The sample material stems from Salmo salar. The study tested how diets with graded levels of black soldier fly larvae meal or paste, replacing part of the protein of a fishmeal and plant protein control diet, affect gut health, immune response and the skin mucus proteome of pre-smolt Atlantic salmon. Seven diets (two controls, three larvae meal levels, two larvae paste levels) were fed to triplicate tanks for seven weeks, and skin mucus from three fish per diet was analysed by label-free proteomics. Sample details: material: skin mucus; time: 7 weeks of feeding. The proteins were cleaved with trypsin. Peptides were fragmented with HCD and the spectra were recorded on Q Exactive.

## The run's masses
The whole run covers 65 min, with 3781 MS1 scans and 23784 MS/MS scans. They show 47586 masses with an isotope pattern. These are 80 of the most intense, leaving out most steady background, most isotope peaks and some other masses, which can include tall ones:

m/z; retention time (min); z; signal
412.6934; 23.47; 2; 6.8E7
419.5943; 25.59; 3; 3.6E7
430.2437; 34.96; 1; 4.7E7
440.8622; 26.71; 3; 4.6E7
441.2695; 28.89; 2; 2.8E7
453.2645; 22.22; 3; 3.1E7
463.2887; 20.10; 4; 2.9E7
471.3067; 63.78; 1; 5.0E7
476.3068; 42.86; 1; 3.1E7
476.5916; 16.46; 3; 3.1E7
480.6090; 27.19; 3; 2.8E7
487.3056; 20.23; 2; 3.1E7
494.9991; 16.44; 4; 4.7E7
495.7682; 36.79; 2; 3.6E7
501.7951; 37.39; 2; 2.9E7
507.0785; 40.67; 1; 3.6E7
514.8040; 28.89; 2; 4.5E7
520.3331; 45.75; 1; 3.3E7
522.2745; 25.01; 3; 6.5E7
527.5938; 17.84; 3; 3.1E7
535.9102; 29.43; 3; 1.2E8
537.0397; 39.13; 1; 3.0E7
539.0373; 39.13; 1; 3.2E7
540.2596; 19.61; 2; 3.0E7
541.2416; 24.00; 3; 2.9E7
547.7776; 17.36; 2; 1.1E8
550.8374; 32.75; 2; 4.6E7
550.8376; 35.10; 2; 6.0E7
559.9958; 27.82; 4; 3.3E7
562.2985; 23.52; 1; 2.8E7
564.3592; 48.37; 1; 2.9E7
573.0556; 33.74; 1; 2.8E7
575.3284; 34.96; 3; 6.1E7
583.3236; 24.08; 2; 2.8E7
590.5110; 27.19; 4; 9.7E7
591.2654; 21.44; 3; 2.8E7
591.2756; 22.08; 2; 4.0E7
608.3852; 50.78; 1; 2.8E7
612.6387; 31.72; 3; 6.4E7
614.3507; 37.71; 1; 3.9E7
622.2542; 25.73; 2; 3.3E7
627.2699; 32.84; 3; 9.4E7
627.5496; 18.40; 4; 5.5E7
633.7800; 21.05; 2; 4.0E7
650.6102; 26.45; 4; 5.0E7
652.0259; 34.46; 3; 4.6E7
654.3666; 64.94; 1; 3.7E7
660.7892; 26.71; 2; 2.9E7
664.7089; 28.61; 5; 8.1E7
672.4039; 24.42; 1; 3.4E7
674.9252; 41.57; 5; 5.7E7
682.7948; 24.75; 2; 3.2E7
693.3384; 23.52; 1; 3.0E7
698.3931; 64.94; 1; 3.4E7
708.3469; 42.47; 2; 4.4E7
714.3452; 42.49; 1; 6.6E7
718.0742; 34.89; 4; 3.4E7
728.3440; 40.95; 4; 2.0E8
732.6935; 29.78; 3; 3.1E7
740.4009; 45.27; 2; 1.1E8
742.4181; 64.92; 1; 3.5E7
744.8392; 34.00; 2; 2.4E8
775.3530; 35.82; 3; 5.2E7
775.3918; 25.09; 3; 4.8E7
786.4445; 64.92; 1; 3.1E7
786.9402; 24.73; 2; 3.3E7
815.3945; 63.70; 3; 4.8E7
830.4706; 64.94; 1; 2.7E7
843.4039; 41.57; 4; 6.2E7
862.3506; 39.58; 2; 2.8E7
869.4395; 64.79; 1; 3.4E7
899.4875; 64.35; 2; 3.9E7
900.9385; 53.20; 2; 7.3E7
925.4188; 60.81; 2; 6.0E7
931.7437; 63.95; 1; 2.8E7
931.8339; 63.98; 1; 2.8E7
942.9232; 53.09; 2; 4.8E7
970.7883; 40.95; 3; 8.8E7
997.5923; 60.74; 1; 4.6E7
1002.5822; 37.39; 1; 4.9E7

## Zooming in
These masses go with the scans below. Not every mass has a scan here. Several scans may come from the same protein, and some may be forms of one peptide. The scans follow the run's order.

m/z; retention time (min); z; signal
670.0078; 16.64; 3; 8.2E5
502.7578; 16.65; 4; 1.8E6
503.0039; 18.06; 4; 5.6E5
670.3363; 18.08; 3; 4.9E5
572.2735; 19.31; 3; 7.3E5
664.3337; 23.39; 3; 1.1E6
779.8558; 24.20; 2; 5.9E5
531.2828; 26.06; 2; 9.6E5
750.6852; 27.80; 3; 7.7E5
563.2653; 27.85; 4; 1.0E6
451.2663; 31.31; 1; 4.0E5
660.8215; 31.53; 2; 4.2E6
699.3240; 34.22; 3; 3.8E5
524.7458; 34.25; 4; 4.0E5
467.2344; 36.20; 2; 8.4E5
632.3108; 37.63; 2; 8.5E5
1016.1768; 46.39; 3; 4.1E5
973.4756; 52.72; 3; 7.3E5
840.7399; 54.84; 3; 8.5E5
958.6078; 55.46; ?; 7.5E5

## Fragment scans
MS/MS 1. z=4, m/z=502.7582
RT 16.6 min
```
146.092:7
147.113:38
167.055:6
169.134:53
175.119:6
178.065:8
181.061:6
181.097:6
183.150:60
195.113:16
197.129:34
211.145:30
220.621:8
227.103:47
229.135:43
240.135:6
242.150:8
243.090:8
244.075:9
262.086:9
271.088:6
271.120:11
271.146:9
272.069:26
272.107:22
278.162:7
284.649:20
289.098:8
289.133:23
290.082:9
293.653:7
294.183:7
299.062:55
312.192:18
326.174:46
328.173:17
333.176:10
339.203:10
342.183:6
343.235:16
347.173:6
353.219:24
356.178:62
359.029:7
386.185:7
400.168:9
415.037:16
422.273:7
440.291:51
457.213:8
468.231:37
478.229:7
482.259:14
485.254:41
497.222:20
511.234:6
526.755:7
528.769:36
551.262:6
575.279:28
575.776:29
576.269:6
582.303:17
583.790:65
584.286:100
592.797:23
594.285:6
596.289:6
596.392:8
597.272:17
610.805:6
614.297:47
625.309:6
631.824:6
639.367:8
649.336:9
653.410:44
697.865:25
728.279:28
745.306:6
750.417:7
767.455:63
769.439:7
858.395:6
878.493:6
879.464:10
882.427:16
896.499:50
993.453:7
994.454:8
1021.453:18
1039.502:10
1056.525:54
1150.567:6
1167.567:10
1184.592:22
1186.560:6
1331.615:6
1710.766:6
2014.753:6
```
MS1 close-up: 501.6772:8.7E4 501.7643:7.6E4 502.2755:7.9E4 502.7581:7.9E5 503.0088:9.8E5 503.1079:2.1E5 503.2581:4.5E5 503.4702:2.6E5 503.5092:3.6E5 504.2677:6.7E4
Match: C(cam)KPVEPLQC(cam)ENGRPPVK, probability 99%
Source protein: Intestinal mucin-like protein (LOC106591145, A0ABM3CIE7)
Ion assignments: 147.113 [y1+], 343.235 [y3+], 440.291 [y4+], 596.392 [y5+], 653.410 [y6+], 767.455 [y7+], 896.499 [y8+], 1056.525 [y9+], 528.769 [y9++], 1184.592 [y10+], 592.797 [y10++], 649.336 [y11++], 697.865 [y12++], 289.133 [b2+], 386.185 [b3+], 485.254 [b4+], 614.297 [b5+], 356.178 [b6++], 750.417 [y7-NH3+], 878.493 [y8-H2O+], 879.464 [y8-NH3+], 1039.502 [y9-NH3+], 1167.567 [y10-NH3+], 583.790 [y10-H2O++], 584.286 [y10-NH3++], 271.120 [b2-H2O+], 272.107 [b2-NH3+], 468.231 [b4-NH3+], 596.289 [b5-H2O+], 597.272 [b5-NH3+], 347.173 [b6-H2O++], 169.134 [int PV-CO], 183.150 [int PL-CO], 195.113 [int PP], 197.129 [int PV], 211.145 [int PL], 227.103 [int EP], 242.150 [int LQ], 262.086 [int C(cam)E-CO], 272.069 [int C(cam)E-H2O], 289.098 [int QC(cam)], 290.082 [int C(cam)E], 294.183 [int PPV], 326.174 [int PVE], 328.173 [int NGR], 339.203 [int PLQ], 457.213 [int ENGR]

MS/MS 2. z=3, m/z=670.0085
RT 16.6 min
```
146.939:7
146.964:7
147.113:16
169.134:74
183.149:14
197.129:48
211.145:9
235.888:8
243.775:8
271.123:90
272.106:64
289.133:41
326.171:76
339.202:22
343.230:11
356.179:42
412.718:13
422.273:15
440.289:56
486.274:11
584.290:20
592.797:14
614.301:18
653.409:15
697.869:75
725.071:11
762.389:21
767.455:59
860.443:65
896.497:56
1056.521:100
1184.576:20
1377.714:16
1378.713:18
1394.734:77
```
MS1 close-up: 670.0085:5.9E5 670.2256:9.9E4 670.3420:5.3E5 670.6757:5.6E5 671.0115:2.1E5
Same neutral mass as scan 1, at another charge and at about the same time. Shared peaks include scan 1's y4+, y6+, y7+, y8+, y9+, y10+, y10++ and y12++.
Match: C(cam)KPVEPLQC(cam)ENGRPPVK, probability 99%
Source protein: Intestinal mucin-like protein (LOC106591145, A0ABM3CIE7)
Ion assignments: 147.113 [y1+], 343.230 [y3+], 440.289 [y4+], 653.409 [y6+], 767.455 [y7+], 896.497 [y8+], 1056.521 [y9+], 1184.576 [y10+], 592.797 [y10++], 1394.734 [y12+], 697.869 [y12++], 762.389 [y13++], 860.443 [y15++], 289.133 [b2+], 614.301 [b5+], 356.179 [b6++], 412.718 [b7++], 584.290 [y10-NH3++], 1377.714 [y12-NH3+], 271.123 [b2-H2O+], 272.106 [b2-NH3+], 169.134 [int PV-CO], 183.149 [int PL-CO], 197.129 [int PV], 211.145 [int PL], 326.171 [int PVE], 339.202 [int PLQ], 1378.713 [y12-NH3+ iso1]

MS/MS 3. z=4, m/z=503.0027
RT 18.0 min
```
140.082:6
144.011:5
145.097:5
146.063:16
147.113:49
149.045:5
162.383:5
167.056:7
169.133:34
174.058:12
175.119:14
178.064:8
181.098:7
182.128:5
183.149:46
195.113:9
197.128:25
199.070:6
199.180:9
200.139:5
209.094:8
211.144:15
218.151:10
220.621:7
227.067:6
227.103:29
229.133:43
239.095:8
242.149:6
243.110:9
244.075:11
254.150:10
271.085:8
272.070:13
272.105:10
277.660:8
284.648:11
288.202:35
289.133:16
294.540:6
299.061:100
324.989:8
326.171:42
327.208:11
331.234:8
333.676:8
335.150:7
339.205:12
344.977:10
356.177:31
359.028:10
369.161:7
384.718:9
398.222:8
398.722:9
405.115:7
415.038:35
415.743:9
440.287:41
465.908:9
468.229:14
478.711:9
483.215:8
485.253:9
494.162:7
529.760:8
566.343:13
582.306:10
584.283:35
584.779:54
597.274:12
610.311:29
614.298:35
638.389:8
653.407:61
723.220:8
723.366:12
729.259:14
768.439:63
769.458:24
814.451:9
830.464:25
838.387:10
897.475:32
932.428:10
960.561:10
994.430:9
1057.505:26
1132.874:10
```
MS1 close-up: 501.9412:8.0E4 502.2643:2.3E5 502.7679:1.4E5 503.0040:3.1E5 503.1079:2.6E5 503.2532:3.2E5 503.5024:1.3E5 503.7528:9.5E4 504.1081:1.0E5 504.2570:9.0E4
Relative to scan 1, the neutral mass is about 0.98 Da heavier. Recurring here: that scan's b2+, b4+, b5+, b6++, y1+, y4+ and y6+. Moved by the same mass: that scan's y7+ to 768.439, y8+ to 897.475, y9+ to 1057.505.
Match: C(cam)KPVEPLQC(cam)EN(deam)GRPPVK, probability 99%
Source protein: Intestinal mucin-like protein (LOC106591145, A0ABM3CIE7)
Ion assignments: 147.113 [y1+], 440.287 [y4+], 653.407 [y6+], 327.208 [y6++], 768.439 [y7+], 384.718 [y7++], 897.475 [y8+], 1057.505 [y9+], 465.908 [y12+++], 289.133 [b2+], 485.253 [b4+], 614.298 [b5+], 356.177 [b6++], 584.283 [y10-H2O++], 584.779 [y10-NH3++], 272.105 [b2-NH3+], 369.161 [b3-NH3+], 468.229 [b4-NH3+], 597.274 [b5-NH3+], 326.171 [int PVE], 339.205 [int PLQ]

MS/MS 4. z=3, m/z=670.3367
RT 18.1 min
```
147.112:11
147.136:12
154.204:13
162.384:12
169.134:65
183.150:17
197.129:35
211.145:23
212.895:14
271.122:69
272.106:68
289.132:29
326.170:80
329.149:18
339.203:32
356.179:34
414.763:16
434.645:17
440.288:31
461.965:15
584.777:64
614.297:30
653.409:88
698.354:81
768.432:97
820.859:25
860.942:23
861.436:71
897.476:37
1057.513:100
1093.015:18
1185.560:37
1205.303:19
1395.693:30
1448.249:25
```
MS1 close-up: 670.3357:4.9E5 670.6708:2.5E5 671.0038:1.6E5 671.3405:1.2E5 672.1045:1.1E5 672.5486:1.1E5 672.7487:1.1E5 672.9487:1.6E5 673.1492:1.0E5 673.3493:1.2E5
Same neutral mass as scan 3, in a different charge state and at about the same time. The peaks in common include that scan's b5+, b6++, y1+, y4+, y6+, y7+, y8+ and y9+.
Match: C(cam)KPVEPLQC(cam)EN(deam)GRPPVK, probability 99%
Source protein: Intestinal mucin-like protein (LOC106591145, A0ABM3CIE7)
Ion assignments: 147.112 [y1+], 440.288 [y4+], 653.409 [y6+], 768.432 [y7+], 897.476 [y8+], 1057.513 [y9+], 1185.560 [y10+], 1395.693 [y12+], 698.354 [y12++], 860.942 [y15++], 289.132 [b2+], 614.297 [b5+], 356.179 [b6++], 584.777 [y10-NH3++], 271.122 [b2-H2O+], 272.106 [b2-NH3+], 169.134 [int PV-CO], 183.150 [int PL-CO], 197.129 [int PV], 211.145 [int PL], 326.170 [int PVE], 339.203 [int PLQ]

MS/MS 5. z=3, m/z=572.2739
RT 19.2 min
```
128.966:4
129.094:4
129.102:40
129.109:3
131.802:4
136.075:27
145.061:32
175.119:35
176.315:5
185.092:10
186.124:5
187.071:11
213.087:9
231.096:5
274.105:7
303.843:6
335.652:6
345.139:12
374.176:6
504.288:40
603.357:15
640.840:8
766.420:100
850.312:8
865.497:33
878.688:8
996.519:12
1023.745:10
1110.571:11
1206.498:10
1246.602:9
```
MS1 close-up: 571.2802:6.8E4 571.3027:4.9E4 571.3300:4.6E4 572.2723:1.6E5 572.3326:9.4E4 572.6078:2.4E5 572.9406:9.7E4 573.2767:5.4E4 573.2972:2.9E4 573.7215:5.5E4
Match: SGETTENMVYVNSKR, probability 99%
Source protein: Intestinal mucin-like protein (LOC106591145, A0ABM3CIE7)
Ion assignments: 175.119 [y1+], 504.288 [y4+], 603.357 [y5+], 766.420 [y6+], 996.519 [y8+], 1110.571 [y9+], 145.061 [b2+], 274.105 [b3+], 187.071 [int GE], 213.087 [int ET-H2O], 231.096 [int ET], 345.139 [int TEN], 136.075 [imm(Y)]

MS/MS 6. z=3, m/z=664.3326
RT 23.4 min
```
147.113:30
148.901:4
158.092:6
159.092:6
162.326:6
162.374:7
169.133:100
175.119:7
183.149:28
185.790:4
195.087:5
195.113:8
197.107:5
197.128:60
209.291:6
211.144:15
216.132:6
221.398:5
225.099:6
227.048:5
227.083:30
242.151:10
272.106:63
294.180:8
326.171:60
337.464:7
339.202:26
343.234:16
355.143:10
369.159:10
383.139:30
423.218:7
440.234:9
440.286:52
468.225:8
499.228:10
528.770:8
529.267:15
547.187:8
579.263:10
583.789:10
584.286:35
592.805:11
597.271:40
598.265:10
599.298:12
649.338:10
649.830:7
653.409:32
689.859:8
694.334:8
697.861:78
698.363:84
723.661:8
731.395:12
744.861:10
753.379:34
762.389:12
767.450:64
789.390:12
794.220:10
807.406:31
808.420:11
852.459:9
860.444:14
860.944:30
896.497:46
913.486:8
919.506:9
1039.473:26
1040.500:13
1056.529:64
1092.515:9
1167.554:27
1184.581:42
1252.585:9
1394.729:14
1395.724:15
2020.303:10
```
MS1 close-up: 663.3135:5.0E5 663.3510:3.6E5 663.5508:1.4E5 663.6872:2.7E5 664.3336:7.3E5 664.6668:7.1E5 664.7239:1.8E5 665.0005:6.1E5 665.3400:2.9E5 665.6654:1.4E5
Against scan 2, the neutral mass is about 17.03 Da lighter. Recurring here: that scan's y8+, y9+, y10+, y10++, y12+, y12++, y13++ and y15++. Shifted by that mass: scan 2's b2+ to 272.106, b5+ to 597.271.
Match: C(pyrocam)KPVEPLQC(cam)ENGRPPVK, probability 75%
Source protein: Intestinal mucin-like protein (LOC106591145, A0ABM3CIE7), if the peptide is right
Ion assignments: 147.113 [y1+], 343.234 [y3+], 440.286 [y4+], 653.409 [y6+], 767.450 [y7+], 896.497 [y8+], 1056.529 [y9+], 528.770 [y9++], 1184.581 [y10+], 592.805 [y10++], 649.338 [y11++], 1394.729 [y12+], 697.861 [y12++], 762.389 [y13++], 860.444 [y15++], 272.106 [b2+], 369.159 [b3+], 468.225 [b4+], 597.271 [b5+], 694.334 [b6+], 807.406 [b7+], 440.234 [y8-NH3++], 1167.554 [y10-NH3+], 583.789 [y10-H2O++], 584.286 [y10-NH3++], 753.379 [y13-H2O++], 579.263 [b5-H2O+], 789.390 [b7-H2O+], 169.133 [int PV-CO], 183.149 [int PL-CO], 195.113 [int PP], 197.128 [int PV], 211.144 [int PL], 242.151 [int LQ], 294.180 [int PPV], 326.171 [int PVE], 339.202 [int PLQ], 698.363 [y12++ iso1], 1395.724 [y12+ iso1]

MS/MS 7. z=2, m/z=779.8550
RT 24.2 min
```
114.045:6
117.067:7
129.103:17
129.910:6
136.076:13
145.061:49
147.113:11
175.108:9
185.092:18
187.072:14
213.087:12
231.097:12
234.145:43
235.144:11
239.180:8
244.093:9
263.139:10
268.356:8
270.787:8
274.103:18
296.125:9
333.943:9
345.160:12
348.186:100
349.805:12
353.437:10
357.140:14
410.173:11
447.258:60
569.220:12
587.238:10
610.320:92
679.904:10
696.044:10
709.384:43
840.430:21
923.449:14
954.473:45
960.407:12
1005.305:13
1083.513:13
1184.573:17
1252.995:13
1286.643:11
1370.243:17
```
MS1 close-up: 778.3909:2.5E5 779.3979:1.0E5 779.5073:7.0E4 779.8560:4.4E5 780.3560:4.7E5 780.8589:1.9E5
Against scan 5, the neutral mass is about 156.10 Da lighter. Shared peaks include that scan's b2+ and b3+. Moved by the same mass: scan 5's y4+ to 348.186 (y3+ here), y5+ to 447.258 (y4+ here), y6+ to 610.320 (y5+ here), y8+ to 840.430 (y7+ here), y9+ to 954.473 (y8+ here).
Match: SGETTENMVYVNSK, probability 99%
Source protein: Intestinal mucin-like protein (LOC106591145, A0ABM3CIE7)
Ion assignments: 147.113 [y1+], 234.145 [y2+], 348.186 [y3+], 447.258 [y4+], 610.320 [y5+], 709.384 [y6+], 840.430 [y7+], 954.473 [y8+], 1083.513 [y9+], 1184.573 [y10+], 145.061 [b2+], 274.103 [b3+], 129.103 [y1-H2O+], 357.140 [b4-H2O+], 587.238 [b6-H2O+], 117.067 [a2+], 187.072 [int GE], 213.087 [int ET-H2O], 231.097 [int ET], 235.144 [int VY-CO], 244.093 [int EN], 263.139 [int VY], 345.160 [int NMV], 136.076 [imm(Y)]

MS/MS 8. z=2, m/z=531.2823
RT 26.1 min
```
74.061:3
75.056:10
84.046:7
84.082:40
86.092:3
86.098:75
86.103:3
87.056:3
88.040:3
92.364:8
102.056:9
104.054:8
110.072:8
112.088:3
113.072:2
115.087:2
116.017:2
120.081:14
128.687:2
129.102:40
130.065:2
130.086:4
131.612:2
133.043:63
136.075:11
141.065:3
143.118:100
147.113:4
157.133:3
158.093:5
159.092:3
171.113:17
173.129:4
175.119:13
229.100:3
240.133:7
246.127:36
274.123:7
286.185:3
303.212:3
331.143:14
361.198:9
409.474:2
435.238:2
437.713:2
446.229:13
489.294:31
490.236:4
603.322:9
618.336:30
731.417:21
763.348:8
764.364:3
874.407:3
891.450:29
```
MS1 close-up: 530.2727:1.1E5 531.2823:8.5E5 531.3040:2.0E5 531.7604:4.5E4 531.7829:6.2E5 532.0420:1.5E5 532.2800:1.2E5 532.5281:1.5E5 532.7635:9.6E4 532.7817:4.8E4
Match: GIC(cam)IEWRK, probability 99%
Source protein: Intestinal mucin-like protein (LOC106591145, A0ABM3CIE7)
Ion assignments: 147.113 [y1+], 303.212 [y2+], 489.294 [y3+], 618.336 [y4+], 731.417 [y5+], 891.450 [y6+], 446.229 [y6++], 171.113 [b2+], 331.143 [b3+], 129.102 [y1-H2O+], 130.086 [y1-NH3+], 286.185 [y2-NH3+], 437.713 [y6-NH3++], 143.118 [a2+], 246.127 [int IC(cam)-CO], 274.123 [int IC(cam)], 84.046 [imm(E-H2O)], 84.082 [imm(K-NH3)], 86.098 [imm(L/I)], 102.056 [imm(E)], 112.088 [imm(R-NH3)], 133.043 [imm(C(cam))], 159.092 [imm(W)]

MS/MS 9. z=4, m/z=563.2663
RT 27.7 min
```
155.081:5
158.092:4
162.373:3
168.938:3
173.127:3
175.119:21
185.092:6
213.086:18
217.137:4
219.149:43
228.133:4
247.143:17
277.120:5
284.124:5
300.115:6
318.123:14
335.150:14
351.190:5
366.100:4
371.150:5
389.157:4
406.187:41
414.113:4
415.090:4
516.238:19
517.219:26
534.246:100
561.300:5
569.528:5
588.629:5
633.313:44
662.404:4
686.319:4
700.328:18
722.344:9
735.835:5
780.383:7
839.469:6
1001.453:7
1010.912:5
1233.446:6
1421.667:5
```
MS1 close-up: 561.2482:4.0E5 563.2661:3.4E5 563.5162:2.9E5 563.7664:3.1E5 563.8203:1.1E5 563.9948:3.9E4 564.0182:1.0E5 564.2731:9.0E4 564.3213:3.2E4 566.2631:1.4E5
Match: VFEEC(cam)HKAVSPDAFVQAC(cam)R, probability 99%
Source protein: Intestinal mucin-like protein (LOC106591145, A0ABM3CIE7)
Ion assignments: 175.119 [y1+], 335.150 [y2+], 406.187 [y3+], 534.246 [y4+], 633.313 [y5+], 780.383 [y6+], 247.143 [b2+], 1001.453 [b8+], 735.835 [b13++], 158.092 [y1-NH3+], 318.123 [y2-NH3+], 389.157 [y3-NH3+], 516.238 [y4-H2O+], 517.219 [y4-NH3+], 219.149 [a2+], 185.092 [int SP], 213.086 [int PD], 228.133 [int VQ], 277.120 [int FE], 284.124 [int PDA]

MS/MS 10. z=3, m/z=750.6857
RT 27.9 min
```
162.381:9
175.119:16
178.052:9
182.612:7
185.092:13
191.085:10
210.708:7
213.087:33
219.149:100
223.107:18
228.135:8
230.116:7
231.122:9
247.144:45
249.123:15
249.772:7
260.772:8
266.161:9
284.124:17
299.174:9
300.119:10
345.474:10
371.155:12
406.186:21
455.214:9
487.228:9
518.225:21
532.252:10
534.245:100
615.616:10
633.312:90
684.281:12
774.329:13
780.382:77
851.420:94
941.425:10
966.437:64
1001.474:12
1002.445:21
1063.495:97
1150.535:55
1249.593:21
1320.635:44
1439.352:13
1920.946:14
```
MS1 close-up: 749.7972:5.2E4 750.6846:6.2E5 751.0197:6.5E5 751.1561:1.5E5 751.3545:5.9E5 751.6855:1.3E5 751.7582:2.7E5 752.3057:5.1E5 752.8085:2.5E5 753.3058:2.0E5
Same neutral mass as scan 9, at another charge and at about the same time. The peaks in common include scan 9's b2+, y1+, y3+, y4+, y5+ and y6+.
Match: VFEEC(cam)HKAVSPDAFVQAC(cam)R, probability 99%
Source protein: Intestinal mucin-like protein (LOC106591145, A0ABM3CIE7)
Ion assignments: 175.119 [y1+], 406.186 [y3+], 534.245 [y4+], 633.312 [y5+], 780.382 [y6+], 851.420 [y7+], 966.437 [y8+], 1063.495 [y9+], 532.252 [y9++], 1150.535 [y10+], 1249.593 [y11+], 1320.635 [y12+], 1002.445 [y17++], 247.144 [b2+], 219.149 [a2+], 185.092 [int SP], 213.087 [int PD], 228.135 [int VQ], 266.161 [int HK], 284.124 [int PDA], 300.119 [int SPD], 371.155 [int SPDA]

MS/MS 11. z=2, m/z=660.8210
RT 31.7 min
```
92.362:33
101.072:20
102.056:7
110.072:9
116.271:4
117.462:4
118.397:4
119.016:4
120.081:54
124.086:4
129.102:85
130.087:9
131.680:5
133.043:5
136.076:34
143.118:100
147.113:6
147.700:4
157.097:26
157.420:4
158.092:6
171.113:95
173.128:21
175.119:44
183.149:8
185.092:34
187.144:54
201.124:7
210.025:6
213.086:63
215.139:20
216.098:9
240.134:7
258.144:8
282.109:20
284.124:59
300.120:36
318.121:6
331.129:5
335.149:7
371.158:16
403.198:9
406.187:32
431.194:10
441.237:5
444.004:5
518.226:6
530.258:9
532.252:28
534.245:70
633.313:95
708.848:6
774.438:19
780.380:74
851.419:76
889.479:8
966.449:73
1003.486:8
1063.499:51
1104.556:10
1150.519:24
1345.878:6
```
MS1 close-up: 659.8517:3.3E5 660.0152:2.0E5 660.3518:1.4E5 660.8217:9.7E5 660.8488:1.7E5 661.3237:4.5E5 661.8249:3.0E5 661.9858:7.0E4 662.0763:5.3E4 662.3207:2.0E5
Compared with scan 10, the neutral mass is about 929.41 Da lighter. The peaks in common include scan 10's y3+, y4+, y5+, y6+, y7+, y8+, y9+ and y9++.
Match: AVSPDAFVQAC(cam)R, probability 99%
Source protein: Intestinal mucin-like protein (LOC106591145, A0ABM3CIE7)
Ion assignments: 175.119 [y1+], 335.149 [y2+], 406.187 [y3+], 534.245 [y4+], 633.313 [y5+], 780.380 [y6+], 851.419 [y7+], 966.449 [y8+], 1063.499 [y9+], 532.252 [y9++], 171.113 [b2+], 258.144 [b3+], 158.092 [y1-NH3+], 318.121 [y2-NH3+], 240.134 [b3-H2O+], 143.118 [a2+], 157.097 [int SP-CO], 185.092 [int SP], 213.086 [int PD], 282.109 [int SPD-H2O], 284.124 [int PDA], 300.120 [int SPD], 371.158 [int SPDA], 431.194 [int PDAF], 530.258 [int PDAFV], 101.072 [imm(Q)], 120.081 [imm(F)], 133.043 [imm(C(cam))]

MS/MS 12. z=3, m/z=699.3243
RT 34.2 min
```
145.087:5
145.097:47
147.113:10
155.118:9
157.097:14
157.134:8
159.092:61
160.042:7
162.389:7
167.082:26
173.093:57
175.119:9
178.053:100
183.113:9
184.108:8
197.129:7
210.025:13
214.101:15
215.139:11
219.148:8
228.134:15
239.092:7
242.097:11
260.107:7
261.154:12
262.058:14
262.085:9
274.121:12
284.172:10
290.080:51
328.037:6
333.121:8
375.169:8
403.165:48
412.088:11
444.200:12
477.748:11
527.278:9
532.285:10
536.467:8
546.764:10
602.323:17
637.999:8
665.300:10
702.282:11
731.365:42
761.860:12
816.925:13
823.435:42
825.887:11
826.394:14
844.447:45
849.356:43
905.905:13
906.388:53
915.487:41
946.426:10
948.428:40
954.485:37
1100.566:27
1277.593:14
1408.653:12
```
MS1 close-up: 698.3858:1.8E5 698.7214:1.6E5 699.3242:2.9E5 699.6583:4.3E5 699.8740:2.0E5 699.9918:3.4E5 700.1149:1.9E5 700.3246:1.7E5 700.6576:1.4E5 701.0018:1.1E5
Match: TAIC(cam)EIMNSKVFEEC(cam)HK, probability 99%
Source protein: Intestinal mucin-like protein (LOC106591145, A0ABM3CIE7)
Ion assignments: 147.113 [y1+], 284.172 [y2+], 444.200 [y3+], 702.282 [y5+], 849.356 [y6+], 948.428 [y7+], 1277.593 [y10+], 1408.653 [y11+], 825.887 [y13++], 905.905 [y14++], 173.093 [b2+], 145.097 [a2+], 333.121 [int MNS], 403.165 [int IC(cam)E], 826.394 [y13++ iso1]

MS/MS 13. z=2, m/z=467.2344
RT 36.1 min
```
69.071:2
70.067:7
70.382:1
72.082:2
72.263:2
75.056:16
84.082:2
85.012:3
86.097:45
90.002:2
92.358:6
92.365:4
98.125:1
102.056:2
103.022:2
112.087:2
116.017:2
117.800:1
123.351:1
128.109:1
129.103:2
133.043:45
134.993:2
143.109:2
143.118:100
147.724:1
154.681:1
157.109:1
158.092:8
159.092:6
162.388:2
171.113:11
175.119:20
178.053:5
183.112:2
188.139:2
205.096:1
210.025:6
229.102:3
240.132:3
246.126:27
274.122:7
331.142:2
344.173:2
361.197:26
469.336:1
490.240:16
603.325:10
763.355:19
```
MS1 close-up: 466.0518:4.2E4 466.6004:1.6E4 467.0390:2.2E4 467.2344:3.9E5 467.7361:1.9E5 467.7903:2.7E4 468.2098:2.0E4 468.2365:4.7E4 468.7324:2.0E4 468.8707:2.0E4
Relative to scan 8, this peptide measures about 128.10 Da lighter. Shared peaks include that scan's b2+ and b3+. Moved by the same mass: scan 8's y2+ to 175.119 (y1+ here), y3+ to 361.197 (y2+ here), y4+ to 490.240 (y3+ here), y5+ to 603.325 (y4+ here), y6+ to 763.355 (y5+ here).
Match: GIC(cam)IEWR, probability 98%
Source protein: Intestinal mucin-like protein (LOC106591145, A0ABM3CIE7)
Ion assignments: 175.119 [y1+], 361.197 [y2+], 490.240 [y3+], 603.325 [y4+], 763.355 [y5+], 171.113 [b2+], 331.142 [b3+], 157.109 [y1-H2O+], 158.092 [y1-NH3+], 344.173 [y2-NH3+], 143.118 [a2+], 246.126 [int IC(cam)-CO], 274.122 [int IC(cam)], 86.097 [imm(L/I)], 102.056 [imm(E)], 112.087 [imm(R-NH3)], 133.043 [imm(C(cam))], 159.092 [imm(W)]

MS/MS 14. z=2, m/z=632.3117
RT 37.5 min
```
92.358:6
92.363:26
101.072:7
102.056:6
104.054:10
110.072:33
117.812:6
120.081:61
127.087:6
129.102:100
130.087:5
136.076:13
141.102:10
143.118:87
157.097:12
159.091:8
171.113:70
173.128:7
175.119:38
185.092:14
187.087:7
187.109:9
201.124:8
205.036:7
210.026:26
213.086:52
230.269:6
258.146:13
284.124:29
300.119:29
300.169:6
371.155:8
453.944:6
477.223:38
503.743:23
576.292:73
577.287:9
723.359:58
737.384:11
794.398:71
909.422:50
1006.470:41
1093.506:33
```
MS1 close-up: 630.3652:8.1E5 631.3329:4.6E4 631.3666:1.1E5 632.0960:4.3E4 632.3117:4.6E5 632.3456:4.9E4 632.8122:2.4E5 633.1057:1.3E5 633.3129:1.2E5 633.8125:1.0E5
Against scan 11, this peptide measures about 57.02 Da lighter. Recurring here: that scan's b2+, b3+ and y1+. Moved by the same mass: that scan's y4+ to 477.223, y5+ to 576.292, y6+ to 723.359, y7+ to 794.398, y8+ to 909.422.
Match: AVSPDAFVQACR, probability 99%
Source protein: Intestinal mucin-like protein (LOC106591145, A0ABM3CIE7)
Ion assignments: 175.119 [y1+], 477.223 [y4+], 576.292 [y5+], 723.359 [y6+], 794.398 [y7+], 909.422 [y8+], 1006.470 [y9+], 503.743 [y9++], 1093.506 [y10+], 171.113 [b2+], 258.146 [b3+], 143.118 [a2+], 157.097 [int SP-CO], 185.092 [int SP], 187.109 [int VS], 213.086 [int PD], 284.124 [int PDA], 300.119 [int SPD], 371.155 [int SPDA], 101.072 [imm(Q)], 120.081 [imm(F)]

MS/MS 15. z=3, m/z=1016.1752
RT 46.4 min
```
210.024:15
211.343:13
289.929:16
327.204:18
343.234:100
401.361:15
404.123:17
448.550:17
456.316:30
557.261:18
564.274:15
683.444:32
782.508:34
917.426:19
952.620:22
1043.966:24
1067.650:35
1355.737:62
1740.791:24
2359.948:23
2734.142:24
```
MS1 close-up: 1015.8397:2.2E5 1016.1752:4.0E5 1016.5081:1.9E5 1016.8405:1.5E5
Match: KNGESWQLNSC(cam)TTAIC(cam)QDGIVVQLPVK isolated at M+1, probability 75%; else KN(deam)GESWQLNSC(cam)TTAIC(cam)QDGIVVQLPVK, probability 10%
Deamidation and a 13C precursor both add about 1 Da.
Source protein: Intestinal mucin-like protein (LOC106591145, A0ABM3CIE7)
Ion assignments (top candidate): 343.234 [y3+], 456.316 [y4+], 683.444 [y6+], 782.508 [y7+], 952.620 [y9+], 1067.650 [y10+], 1355.737 [y12+], 327.204 [int VVQ], 404.123 [int C(cam)QD]

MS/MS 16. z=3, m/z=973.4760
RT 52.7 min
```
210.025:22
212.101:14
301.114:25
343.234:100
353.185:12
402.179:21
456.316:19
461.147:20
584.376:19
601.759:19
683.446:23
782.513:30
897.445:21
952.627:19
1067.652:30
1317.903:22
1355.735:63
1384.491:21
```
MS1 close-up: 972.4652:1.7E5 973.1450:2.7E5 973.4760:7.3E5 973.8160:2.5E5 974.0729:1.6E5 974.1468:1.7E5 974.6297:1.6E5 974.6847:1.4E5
Match: NGESWQLNSC(cam)TTAIC(cam)QDGIVVQLPVK isolated at M+1, probability 80%; else NGESWQLN(deam)SC(cam)TTAIC(cam)QDGIVVQLPVK, probability 5%
Deamidation and a 13C precursor both add about 1 Da.
Source protein: Intestinal mucin-like protein (LOC106591145, A0ABM3CIE7)
Ion assignments (top candidate): 343.234 [y3+], 456.316 [y4+], 584.376 [y5+], 683.446 [y6+], 782.513 [y7+], 952.627 [y9+], 1067.652 [y10+], 1355.735 [y12+], 301.114 [b3+], 402.179 [int SWQ], 461.147 [int C(cam)QDG]

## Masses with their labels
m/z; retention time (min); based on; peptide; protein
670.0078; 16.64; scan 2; C(cam)KPVEPLQC(cam)ENGRPPVK; Intestinal mucin-like protein (A0ABM3CIE7)
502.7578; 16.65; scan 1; C(cam)KPVEPLQC(cam)ENGRPPVK; Intestinal mucin-like protein (A0ABM3CIE7)
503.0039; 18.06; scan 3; C(cam)KPVEPLQC(cam)EN(deam)GRPPVK; Intestinal mucin-like protein (A0ABM3CIE7)
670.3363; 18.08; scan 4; C(cam)KPVEPLQC(cam)EN(deam)GRPPVK; Intestinal mucin-like protein (A0ABM3CIE7)
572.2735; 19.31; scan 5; SGETTENMVYVNSKR; Intestinal mucin-like protein (A0ABM3CIE7)
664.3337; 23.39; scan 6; C(pyrocam)KPVEPLQC(cam)ENGRPPVK (uncertain); Intestinal mucin-like protein (A0ABM3CIE7), if the peptide is right
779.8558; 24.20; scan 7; SGETTENMVYVNSK; Intestinal mucin-like protein (A0ABM3CIE7)
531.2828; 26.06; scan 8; GIC(cam)IEWRK; Intestinal mucin-like protein (A0ABM3CIE7)
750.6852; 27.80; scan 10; VFEEC(cam)HKAVSPDAFVQAC(cam)R; Intestinal mucin-like protein (A0ABM3CIE7)
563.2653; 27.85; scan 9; VFEEC(cam)HKAVSPDAFVQAC(cam)R; Intestinal mucin-like protein (A0ABM3CIE7)
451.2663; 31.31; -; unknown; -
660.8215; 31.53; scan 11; AVSPDAFVQAC(cam)R; Intestinal mucin-like protein (A0ABM3CIE7)
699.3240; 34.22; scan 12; TAIC(cam)EIMNSKVFEEC(cam)HK; Intestinal mucin-like protein (A0ABM3CIE7)
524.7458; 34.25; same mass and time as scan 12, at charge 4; TAIC(cam)EIMNSKVFEEC(cam)HK; Intestinal mucin-like protein (A0ABM3CIE7)
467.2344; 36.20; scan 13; GIC(cam)IEWR; Intestinal mucin-like protein (A0ABM3CIE7)
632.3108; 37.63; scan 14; AVSPDAFVQACR; Intestinal mucin-like protein (A0ABM3CIE7)
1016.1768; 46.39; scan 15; KNGESWQLNSC(cam)TTAIC(cam)QDGIVVQLPVK isolated at M+1 (uncertain); Intestinal mucin-like protein (A0ABM3CIE7)
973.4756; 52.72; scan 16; NGESWQLNSC(cam)TTAIC(cam)QDGIVVQLPVK isolated at M+1 (uncertain); Intestinal mucin-like protein (A0ABM3CIE7)
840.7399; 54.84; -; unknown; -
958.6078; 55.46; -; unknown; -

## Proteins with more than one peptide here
- Scans 1, 2, 3, 4, 5, 7, 8, 9, 10, 11, 12, 13, 14, 15 and 16: 10 peptides of Intestinal mucin-like protein (LOC106591145, A0ABM3CIE7). These scans cover residues 252-295, 385-399, 506-534 and 559-566 of its 994 residues. Scan 6 may belong here too.